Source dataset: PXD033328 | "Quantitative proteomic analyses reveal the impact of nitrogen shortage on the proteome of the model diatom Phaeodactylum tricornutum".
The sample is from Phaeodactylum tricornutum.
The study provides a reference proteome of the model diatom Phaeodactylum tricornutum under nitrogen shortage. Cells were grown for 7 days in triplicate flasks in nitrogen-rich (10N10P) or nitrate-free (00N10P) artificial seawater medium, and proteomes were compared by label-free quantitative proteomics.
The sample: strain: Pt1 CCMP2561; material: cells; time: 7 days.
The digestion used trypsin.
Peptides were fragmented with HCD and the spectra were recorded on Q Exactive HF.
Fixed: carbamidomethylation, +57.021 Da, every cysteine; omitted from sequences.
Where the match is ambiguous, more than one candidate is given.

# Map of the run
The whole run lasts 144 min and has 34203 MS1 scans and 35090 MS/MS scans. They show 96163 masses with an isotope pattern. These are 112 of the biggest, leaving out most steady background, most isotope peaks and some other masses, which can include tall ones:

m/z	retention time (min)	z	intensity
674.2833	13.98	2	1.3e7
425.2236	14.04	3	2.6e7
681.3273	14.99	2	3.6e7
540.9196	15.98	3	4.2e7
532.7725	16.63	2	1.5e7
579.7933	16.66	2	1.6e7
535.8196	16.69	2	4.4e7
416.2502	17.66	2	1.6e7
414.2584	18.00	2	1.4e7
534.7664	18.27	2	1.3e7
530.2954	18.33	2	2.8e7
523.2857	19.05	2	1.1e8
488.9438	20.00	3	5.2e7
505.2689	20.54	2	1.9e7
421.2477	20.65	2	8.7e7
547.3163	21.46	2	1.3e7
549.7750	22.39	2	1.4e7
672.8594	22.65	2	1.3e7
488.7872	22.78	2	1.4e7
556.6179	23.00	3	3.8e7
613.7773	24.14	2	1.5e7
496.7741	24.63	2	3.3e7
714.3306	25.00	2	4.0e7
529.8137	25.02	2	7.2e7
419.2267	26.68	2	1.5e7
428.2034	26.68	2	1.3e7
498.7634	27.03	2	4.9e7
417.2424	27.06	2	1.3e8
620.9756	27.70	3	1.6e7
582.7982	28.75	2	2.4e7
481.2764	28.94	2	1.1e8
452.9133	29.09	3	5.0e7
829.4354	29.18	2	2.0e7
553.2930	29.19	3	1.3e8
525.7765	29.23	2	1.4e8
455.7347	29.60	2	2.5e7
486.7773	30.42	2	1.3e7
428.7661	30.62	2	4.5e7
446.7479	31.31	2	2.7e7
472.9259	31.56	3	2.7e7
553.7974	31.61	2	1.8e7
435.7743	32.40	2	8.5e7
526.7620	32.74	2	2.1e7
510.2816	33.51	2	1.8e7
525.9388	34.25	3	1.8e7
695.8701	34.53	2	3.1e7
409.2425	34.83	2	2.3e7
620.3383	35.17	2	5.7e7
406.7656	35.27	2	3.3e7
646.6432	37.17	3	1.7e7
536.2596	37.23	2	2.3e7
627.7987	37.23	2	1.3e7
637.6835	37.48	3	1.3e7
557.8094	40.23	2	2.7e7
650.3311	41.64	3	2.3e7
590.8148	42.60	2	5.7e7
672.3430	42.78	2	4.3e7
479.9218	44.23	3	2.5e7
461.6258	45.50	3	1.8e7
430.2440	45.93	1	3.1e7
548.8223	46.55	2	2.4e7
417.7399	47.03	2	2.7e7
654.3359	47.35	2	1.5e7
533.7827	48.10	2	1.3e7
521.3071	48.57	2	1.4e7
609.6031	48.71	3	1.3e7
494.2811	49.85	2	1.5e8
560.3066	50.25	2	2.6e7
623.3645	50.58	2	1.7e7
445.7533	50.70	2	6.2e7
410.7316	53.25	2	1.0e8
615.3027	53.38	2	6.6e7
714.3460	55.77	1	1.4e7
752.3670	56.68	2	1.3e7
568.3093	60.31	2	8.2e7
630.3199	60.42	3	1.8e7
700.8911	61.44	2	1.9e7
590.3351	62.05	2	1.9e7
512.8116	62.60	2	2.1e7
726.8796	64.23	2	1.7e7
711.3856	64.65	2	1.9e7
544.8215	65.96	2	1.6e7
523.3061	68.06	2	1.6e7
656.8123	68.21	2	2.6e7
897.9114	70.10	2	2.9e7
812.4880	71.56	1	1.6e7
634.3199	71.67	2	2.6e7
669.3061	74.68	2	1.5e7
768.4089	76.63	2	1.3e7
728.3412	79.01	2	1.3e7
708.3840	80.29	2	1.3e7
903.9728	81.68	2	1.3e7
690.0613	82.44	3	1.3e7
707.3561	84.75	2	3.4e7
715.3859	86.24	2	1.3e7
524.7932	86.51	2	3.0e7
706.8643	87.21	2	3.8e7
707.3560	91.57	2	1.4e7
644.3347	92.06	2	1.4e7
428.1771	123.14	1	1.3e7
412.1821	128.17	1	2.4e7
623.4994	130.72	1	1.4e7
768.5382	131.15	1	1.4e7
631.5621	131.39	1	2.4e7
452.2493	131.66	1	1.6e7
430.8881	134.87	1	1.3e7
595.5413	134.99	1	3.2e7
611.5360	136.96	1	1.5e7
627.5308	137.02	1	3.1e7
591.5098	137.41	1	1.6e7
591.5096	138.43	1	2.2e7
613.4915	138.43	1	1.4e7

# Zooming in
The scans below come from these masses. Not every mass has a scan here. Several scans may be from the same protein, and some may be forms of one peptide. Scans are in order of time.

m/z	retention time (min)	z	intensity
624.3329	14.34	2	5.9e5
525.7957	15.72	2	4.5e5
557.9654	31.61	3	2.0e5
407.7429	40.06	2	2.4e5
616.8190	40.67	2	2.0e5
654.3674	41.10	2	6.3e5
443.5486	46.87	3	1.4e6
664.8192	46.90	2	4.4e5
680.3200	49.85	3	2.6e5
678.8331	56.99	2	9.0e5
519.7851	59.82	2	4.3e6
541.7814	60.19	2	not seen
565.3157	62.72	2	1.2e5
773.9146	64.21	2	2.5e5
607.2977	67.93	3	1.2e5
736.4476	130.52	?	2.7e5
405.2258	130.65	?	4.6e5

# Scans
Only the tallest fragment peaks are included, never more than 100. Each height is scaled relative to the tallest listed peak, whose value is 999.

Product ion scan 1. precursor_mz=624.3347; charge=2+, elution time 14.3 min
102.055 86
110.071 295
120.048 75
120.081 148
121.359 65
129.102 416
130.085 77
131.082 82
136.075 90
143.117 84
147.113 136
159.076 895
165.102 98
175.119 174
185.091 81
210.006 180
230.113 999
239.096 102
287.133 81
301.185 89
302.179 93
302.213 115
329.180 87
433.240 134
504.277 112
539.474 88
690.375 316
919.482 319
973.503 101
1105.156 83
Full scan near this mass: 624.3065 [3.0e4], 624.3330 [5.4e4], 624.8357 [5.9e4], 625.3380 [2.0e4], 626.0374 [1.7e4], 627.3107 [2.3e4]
Suggested sequence: TGAVTQSVANTAK
Match confidence: 0.99
Source protein: Phosphoenolpyruvate/phosphate translocator (Tpt1, Q84XB7)
Peak assignments:
147.113: y1
433.240: y4
504.277: y5
302.179: y6²⁺
690.375: y7
919.482: y9
159.076: b2
230.113: b3
329.180: b4
129.102: y1-H2O
130.085: y1-NH3
301.185: y3-H2O
131.082: a2
287.133: internal ANT

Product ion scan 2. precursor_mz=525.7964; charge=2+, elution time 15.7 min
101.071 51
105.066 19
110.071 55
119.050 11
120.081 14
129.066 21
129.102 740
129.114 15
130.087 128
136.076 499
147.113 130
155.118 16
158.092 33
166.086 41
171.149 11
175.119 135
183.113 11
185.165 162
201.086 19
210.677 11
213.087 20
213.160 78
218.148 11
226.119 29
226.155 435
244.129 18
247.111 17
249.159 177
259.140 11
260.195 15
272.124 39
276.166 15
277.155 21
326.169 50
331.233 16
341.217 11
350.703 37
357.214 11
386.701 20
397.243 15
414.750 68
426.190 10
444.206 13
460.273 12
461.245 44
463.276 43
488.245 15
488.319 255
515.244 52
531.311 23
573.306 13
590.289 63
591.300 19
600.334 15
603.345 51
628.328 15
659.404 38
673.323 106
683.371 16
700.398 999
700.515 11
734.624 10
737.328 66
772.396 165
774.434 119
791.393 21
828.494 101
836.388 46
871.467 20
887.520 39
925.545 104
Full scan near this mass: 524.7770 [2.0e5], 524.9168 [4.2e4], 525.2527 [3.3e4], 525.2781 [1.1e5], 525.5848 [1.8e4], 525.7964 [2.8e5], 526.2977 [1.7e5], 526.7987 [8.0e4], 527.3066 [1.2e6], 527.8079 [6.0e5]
Suggested sequence: YLDKAEAIK
Match confidence: 0.99
Source protein: inorganic diphosphatase (PHATRDRAFT_14529, B7G529)
Peak assignments:
147.113: y1
260.195: y2
331.233: y3
460.273: y4
531.311: y5
659.404: y6
774.434: y7
887.520: y8
277.155: b2
791.393: b7
129.102: y1-H2O
130.087: y1-NH3
259.140: b2-H2O
573.306: b5-H2O
249.159: a2
272.124: internal AEA
357.214: internal LDK
444.206: internal DKAE
136.076: Y immonium

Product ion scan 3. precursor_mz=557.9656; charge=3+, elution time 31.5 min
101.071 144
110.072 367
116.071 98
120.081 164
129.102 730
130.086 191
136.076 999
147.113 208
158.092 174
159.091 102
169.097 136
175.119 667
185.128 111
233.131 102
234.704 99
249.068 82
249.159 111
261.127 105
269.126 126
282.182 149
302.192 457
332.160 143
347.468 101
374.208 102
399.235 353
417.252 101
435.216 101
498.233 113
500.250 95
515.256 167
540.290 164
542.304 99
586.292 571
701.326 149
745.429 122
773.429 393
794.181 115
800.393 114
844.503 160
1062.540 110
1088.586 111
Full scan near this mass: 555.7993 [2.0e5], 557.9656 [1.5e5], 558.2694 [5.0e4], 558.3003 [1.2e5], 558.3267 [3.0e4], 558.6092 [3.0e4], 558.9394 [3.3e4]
Suggested sequence: RVVPGTYVVDAPENR
Match confidence: 0.99
Source protein: 2-oxoacid dehydrogenase acyltransferase catalytic domain-containing protein (PTTT1_LOCUS40172, A0A8J9TUD3)
Peak assignments:
175.119: y1
515.256: y4
586.292: y5
701.326: y6
800.393: y7
1062.540: y9
773.429: b7
158.092: y1-NH3
498.233: y4-NH3
120.081: b2-NH3²⁺
169.097: internal AP
136.076: Y immonium

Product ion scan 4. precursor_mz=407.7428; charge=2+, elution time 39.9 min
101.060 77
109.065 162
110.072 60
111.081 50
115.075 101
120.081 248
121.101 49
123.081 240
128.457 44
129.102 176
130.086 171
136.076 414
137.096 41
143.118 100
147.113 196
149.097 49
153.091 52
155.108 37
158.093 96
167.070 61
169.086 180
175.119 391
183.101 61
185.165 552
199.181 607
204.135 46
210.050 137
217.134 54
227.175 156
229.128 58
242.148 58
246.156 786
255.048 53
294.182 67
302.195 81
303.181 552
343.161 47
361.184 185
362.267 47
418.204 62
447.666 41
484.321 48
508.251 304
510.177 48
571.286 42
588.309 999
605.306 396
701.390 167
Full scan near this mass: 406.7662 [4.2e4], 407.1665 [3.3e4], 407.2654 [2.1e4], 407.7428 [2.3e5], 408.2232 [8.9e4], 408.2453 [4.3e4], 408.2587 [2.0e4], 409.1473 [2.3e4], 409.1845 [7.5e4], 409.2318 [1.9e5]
Suggested sequence: LLGLDGAR
Match confidence: 0.99
Source protein: Uncharacterized protein (PTTT1_LOCUS47475, A0A8J9SHV6)
Peak assignments:
175.119: y1
246.156: y2
303.181: y3
418.204: y4
588.309: y6
701.390: y7
227.175: b2
158.093: y1-NH3
229.128: y2-NH3
571.286: y6-NH3
199.181: a2
343.161: internal GLDG

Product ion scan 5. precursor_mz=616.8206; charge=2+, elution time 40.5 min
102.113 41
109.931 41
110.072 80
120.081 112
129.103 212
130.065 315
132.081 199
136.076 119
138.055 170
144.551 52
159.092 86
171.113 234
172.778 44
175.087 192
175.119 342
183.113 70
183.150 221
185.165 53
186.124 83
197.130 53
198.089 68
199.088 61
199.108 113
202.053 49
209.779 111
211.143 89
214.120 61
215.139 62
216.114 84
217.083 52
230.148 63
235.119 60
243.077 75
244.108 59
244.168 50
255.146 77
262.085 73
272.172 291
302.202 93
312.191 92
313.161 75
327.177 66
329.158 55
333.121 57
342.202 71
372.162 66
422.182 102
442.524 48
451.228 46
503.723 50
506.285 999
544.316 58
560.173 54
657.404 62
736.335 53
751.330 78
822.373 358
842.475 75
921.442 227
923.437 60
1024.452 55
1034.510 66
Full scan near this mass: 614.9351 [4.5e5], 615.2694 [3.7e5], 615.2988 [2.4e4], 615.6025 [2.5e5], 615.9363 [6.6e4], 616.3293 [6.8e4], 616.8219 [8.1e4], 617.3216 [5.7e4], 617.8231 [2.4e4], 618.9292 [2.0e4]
Suggested sequence: TPIVALTDSCR
Match confidence: 0.99
Source protein: Uncharacterized protein (PTTT1_LOCUS1424, A0A8J9SUD2)
Peak assignments:
175.119: y1
422.182: y3
751.330: y6
822.373: y7
921.442: y8
1034.510: y9
199.108: b2
312.191: b3
171.113: a2

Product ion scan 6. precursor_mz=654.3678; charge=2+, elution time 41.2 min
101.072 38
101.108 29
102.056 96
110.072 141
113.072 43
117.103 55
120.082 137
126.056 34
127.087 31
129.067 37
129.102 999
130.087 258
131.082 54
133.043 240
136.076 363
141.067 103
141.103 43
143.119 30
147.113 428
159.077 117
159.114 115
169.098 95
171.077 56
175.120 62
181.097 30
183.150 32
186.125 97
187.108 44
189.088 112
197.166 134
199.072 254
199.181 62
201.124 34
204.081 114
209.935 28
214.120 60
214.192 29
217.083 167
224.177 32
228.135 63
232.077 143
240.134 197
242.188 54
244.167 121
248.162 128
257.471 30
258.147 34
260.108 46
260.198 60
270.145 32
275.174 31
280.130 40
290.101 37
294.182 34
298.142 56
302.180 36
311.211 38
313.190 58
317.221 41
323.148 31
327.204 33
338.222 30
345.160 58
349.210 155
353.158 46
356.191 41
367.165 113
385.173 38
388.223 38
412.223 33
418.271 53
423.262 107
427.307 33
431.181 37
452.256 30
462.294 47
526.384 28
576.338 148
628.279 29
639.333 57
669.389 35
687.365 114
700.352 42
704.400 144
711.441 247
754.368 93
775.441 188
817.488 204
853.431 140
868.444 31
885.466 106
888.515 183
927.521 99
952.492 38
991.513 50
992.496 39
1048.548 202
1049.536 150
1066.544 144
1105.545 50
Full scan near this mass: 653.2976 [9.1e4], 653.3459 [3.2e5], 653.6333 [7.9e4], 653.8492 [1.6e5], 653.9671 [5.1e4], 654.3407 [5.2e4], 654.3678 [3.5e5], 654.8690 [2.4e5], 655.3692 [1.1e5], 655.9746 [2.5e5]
Suggested sequence: KINVVDTDYLK
Match confidence: 0.90
Source protein: V-type proton ATPase subunit C (PHATRDRAFT_55482, B7FTS7)
Peak assignments:
147.113: y1
260.198: y2
423.262: y3
639.333: y5
754.368: y6
853.431: y7
952.492: y8
1066.544: y9
242.188: b2
669.389: b6
885.466: b8
1048.548: b9
129.102: y1-H2O
130.087: y1-NH3
1049.536: y9-NH3
224.177: b2-H2O
338.222: b3-H2O
868.444: b8-NH3
101.108: a1
214.192: a2
313.190: internal NVV
327.204: internal INV
431.181: internal VDTD
136.076: Y immonium
Apparently also in the isolation window: ASVCALQNLTTK (2+), giving b2 159.077, y2 248.162, b3 258.147, y3 349.210, y4 462.294, y5 576.338, y6 704.400, y8 888.515

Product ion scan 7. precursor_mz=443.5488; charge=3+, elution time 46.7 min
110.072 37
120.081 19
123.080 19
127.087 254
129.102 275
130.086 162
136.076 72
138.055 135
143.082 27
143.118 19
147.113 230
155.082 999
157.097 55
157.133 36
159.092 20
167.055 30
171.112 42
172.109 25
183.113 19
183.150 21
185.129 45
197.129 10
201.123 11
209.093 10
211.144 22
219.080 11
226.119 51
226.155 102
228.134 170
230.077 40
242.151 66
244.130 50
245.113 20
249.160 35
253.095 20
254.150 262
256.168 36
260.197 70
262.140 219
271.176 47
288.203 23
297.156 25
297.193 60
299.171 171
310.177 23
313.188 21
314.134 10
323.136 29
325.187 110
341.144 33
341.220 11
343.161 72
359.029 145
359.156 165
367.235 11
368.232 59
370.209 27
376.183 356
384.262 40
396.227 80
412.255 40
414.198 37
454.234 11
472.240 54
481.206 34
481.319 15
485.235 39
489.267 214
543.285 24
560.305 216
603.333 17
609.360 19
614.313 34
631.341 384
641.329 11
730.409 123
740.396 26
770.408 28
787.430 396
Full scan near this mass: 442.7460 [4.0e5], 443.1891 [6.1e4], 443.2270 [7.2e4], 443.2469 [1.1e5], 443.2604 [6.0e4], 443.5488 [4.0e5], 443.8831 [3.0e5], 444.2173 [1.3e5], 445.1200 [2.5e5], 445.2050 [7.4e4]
Suggested sequence: AM[Oxidation]SPWHDIDLK
Match confidence: 0.90
Source protein: inorganic diphosphatase (PHATRDRAFT_14529, B7G529)
Peak assignments:
147.113: y1
260.197: y2
603.333: y5
740.396: y6
219.080: b2
129.102: y1-H2O
130.086: y1-NH3
155.082: b2-CH4SO
110.072: H immonium
159.092: W immonium

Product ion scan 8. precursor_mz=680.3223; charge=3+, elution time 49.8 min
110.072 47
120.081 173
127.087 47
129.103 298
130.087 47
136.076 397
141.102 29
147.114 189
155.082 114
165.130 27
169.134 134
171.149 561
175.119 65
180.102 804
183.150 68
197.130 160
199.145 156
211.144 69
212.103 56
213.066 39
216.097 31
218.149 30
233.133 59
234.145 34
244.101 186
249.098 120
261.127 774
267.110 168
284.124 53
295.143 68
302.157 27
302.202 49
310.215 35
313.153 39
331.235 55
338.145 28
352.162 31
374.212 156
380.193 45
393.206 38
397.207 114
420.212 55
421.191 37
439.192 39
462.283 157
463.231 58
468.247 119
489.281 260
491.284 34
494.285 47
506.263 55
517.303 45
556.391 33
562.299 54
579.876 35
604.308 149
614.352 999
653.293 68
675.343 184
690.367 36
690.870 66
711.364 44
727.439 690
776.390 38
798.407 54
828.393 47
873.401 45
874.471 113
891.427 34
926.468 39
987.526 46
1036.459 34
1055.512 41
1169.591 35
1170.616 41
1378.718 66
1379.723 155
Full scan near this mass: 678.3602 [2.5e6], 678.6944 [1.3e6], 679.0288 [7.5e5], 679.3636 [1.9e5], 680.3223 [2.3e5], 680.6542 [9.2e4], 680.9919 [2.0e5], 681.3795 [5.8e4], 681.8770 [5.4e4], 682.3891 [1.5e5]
Suggested sequence: EHLTVFGSDYNTADGTGVR
Match confidence: 0.90
Source protein: UDP-glucose 4-epimerase (PHATRDRAFT_27190, B7FYA7)
Peak assignments:
175.119: y1
489.281: y5
604.308: y6
675.343: y7
776.390: y8
267.110: b2
380.193: b3
873.401: y9-NH3
249.098: b2-H2O
463.231: b4-H2O
562.299: b5-H2O
110.072: H immonium
120.081: F immonium
136.076: Y immonium

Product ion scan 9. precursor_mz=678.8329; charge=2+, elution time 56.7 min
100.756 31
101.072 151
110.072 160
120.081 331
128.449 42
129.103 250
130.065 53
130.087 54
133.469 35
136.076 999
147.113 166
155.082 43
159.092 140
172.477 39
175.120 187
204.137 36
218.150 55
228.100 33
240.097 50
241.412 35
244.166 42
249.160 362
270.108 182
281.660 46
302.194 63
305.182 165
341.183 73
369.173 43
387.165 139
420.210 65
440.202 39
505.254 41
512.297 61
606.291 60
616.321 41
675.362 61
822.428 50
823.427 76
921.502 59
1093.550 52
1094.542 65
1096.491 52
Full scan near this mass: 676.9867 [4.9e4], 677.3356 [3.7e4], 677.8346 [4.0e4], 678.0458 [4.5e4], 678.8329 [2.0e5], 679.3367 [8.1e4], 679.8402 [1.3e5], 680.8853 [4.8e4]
Suggested sequence: YIQQFAWDSAK
Match confidence: 0.99
Source protein: V-type proton ATPase subunit C (PHATRDRAFT_55482, B7FTS7)
Peak assignments:
147.113: y1
218.150: y2
305.182: y3
420.210: y4
606.291: y5
129.103: y1-H2O
130.087: y1-NH3
249.160: a2
101.072: Q immonium
120.081: F immonium
136.076: Y immonium
159.092: W immonium

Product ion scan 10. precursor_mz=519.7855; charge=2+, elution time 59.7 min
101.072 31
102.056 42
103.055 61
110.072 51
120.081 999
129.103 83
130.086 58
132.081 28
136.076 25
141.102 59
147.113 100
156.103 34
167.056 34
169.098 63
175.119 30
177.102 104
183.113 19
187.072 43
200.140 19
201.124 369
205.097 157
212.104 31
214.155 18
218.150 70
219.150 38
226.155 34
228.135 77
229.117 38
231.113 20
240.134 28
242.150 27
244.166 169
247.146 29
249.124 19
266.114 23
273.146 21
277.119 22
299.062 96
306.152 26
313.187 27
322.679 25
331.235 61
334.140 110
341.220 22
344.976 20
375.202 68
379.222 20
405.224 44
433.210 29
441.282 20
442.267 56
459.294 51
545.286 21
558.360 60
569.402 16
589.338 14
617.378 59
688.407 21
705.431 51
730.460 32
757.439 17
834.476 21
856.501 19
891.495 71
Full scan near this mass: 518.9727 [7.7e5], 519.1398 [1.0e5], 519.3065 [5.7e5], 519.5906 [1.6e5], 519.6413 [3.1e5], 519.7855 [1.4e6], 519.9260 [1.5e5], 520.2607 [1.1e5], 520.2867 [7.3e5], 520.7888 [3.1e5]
Suggested sequence: FGEFVQLAK
Match confidence: 0.99
Source protein: Phosphoenolpyruvate/phosphate translocator (Tpt1, Q84XB7)
Peak assignments:
147.113: y1
218.150: y2
331.235: y3
459.294: y4
558.360: y5
705.431: y6
834.476: y7
891.495: y8
205.097: b2
334.140: b3
129.103: y1-H2O
130.086: y1-NH3
200.140: y2-H2O
201.124: y2-NH3
441.282: y4-H2O
442.267: y4-NH3
688.407: y6-NH3
177.102: a2
187.072: internal GE
214.155: internal QL-CO
219.150: internal FV-CO
228.135: internal VQ
242.150: internal QL
247.146: internal FV
249.124: internal EF-CO
277.119: internal EF
313.187: internal QLA
341.220: internal VQL
375.202: internal FVQ
433.210: internal GEFV
101.072: Q immonium
102.056: E immonium
120.081: F immonium

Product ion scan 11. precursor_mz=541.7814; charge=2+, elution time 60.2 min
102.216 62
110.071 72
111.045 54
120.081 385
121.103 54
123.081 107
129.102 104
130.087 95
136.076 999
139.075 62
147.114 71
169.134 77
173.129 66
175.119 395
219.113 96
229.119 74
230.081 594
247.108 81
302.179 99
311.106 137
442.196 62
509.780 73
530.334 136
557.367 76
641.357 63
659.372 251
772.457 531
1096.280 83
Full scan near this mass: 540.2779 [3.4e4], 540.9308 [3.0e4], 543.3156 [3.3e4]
Suggested sequence: YM[Oxidation]IEEILR
Match confidence: 0.99
Source protein: UDP-glucose 4-epimerase (PHATRDRAFT_27190, B7FYA7)
Peak assignments:
175.119: y1
530.334: y4
659.372: y5
772.457: y6
311.106: b2
641.357: y5-H2O
247.108: b2-CH4SO
509.780: p-CH4SO²⁺
136.076: Y immonium

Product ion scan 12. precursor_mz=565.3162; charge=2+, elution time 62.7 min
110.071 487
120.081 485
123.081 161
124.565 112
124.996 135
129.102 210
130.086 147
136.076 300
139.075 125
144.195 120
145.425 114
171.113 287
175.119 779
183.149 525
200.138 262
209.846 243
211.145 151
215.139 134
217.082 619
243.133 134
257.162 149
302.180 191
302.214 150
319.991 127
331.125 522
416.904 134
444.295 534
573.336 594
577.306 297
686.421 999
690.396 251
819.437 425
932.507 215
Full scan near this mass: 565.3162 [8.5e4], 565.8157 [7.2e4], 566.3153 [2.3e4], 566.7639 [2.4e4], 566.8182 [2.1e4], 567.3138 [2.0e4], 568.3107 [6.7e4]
Suggested sequence: TDNIIEGIVR
Match confidence: 0.99
Source protein: V-type proton ATPase subunit C (PHATRDRAFT_55482, B7FTS7)
Peak assignments:
175.119: y1
444.295: y4
573.336: y5
686.421: y6
217.082: b2
331.125: b3
257.162: y2-NH3
171.113: internal GI
215.139: internal IE-CO
243.133: internal IE

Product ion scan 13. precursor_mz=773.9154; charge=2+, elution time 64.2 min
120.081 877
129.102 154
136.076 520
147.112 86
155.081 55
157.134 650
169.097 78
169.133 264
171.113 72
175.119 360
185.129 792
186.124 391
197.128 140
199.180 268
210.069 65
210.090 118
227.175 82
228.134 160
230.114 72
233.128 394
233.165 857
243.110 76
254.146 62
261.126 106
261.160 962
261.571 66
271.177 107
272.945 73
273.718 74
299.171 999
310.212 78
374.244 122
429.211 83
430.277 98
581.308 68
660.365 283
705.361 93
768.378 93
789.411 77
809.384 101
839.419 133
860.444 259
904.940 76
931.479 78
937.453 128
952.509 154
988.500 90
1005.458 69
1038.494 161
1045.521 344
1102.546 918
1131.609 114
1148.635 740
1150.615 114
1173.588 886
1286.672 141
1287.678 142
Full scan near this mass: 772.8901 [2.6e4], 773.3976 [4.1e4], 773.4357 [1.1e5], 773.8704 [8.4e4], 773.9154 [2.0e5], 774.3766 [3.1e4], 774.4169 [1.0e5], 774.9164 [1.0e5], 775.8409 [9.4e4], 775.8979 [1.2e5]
Suggested sequence: FLIAGGGAAETEAALR
Match confidence: 0.99
Source protein: T-complex protein 1 subunit delta (PTTT1_LOCUS32567, A0A8J9TGA2)
Peak assignments:
175.119: y1
430.277: y4
660.365: y6
789.411: y7
860.444: y8
931.479: y9
1045.521: y11
1102.546: y12
1173.588: y13
1286.672: y14
261.160: b2
374.244: b3
988.500: b11
271.177: y2-NH3
233.165: a2
157.134: internal IA-CO
185.129: internal IA
199.180: internal LI-CO
227.175: internal LI
243.110: internal AGGG
299.171: internal IAGG
120.081: F immonium
1287.678: y14 13C

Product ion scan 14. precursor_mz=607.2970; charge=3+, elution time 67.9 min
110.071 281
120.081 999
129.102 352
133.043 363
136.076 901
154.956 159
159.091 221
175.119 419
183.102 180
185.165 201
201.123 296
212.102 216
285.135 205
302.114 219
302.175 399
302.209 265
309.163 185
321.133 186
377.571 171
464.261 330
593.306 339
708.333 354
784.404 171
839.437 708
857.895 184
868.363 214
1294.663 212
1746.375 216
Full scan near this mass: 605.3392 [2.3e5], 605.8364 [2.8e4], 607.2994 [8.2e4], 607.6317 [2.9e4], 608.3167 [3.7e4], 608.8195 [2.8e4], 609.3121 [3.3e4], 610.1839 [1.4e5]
Suggested sequence: LVFHQVDICDEAAFR
Match confidence: 0.90
Source protein: UDP-glucose 4-epimerase (PHATRDRAFT_27190, B7FYA7)
Peak assignments:
175.119: y1
464.261: y4
593.306: y5
708.333: y6
868.363: y7
839.437: b7
185.165: a2
285.135: internal FH
110.071: H immonium
120.081: F immonium
133.043: C(cam) immonium

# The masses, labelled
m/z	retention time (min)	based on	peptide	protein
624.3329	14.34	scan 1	TGAVTQSVANTAK	Tpt1
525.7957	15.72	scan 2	YLDKAEAIK	inorganic diphosphatase (B7G529)
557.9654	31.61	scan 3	RVVPGTYVVDAPENR	2-oxoacid dehydrogenase acyltransferase catalytic domain-containing protein (A0A8J9TUD3)
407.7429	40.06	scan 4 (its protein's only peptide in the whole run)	LLGLDGAR	Uncharacterized protein (A0A8J9SHV6) (rests on one peptide)
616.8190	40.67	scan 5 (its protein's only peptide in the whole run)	TPIVALTDSCR	Uncharacterized protein (A0A8J9SUD2) (rests on one peptide)
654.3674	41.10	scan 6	KINVVDTDYLK	V-type proton ATPase subunit C (B7FTS7)
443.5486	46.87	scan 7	AM[Oxidation]SPWHDIDLK	inorganic diphosphatase (B7G529)
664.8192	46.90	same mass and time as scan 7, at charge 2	AM[Oxidation]SPWHDIDLK	inorganic diphosphatase (B7G529)
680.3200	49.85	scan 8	EHLTVFGSDYNTADGTGVR	UDP-glucose 4-epimerase (B7FYA7)
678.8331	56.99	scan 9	YIQQFAWDSAK	V-type proton ATPase subunit C (B7FTS7)
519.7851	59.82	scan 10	FGEFVQLAK	Tpt1
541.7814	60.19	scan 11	YM[Oxidation]IEEILR	UDP-glucose 4-epimerase (B7FYA7)
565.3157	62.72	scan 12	TDNIIEGIVR	V-type proton ATPase subunit C (B7FTS7)
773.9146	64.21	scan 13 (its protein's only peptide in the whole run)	FLIAGGGAAETEAALR	T-complex protein 1 subunit delta (A0A8J9TGA2) (rests on one peptide)
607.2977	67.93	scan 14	LVFHQVDICDEAAFR	UDP-glucose 4-epimerase (B7FYA7)
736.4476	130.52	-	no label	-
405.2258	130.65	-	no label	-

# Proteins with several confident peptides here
- Scans 1 and 10: 2 peptides of Phosphoenolpyruvate/phosphate translocator (Tpt1, Q84XB7). These scans cover residues 290-298 and 328-340 of its 385 residues.
- Scans 2 and 7: 2 peptides of inorganic diphosphatase (PHATRDRAFT_14529, B7G529). These scans cover residues 24-34 and 198-206 of its 232 residues.
- Scans 6, 9 and 12: 3 peptides of V-type proton ATPase subunit C (PHATRDRAFT_55482, B7FTS7). These scans cover residues 84-93, 120-130 and 196-206 of its 443 residues.
- Scans 8, 11 and 14: 3 peptides of UDP-glucose 4-epimerase (PHATRDRAFT_27190, B7FYA7). These scans cover residues 64-78, 168-175 and 233-251 of its 365 residues.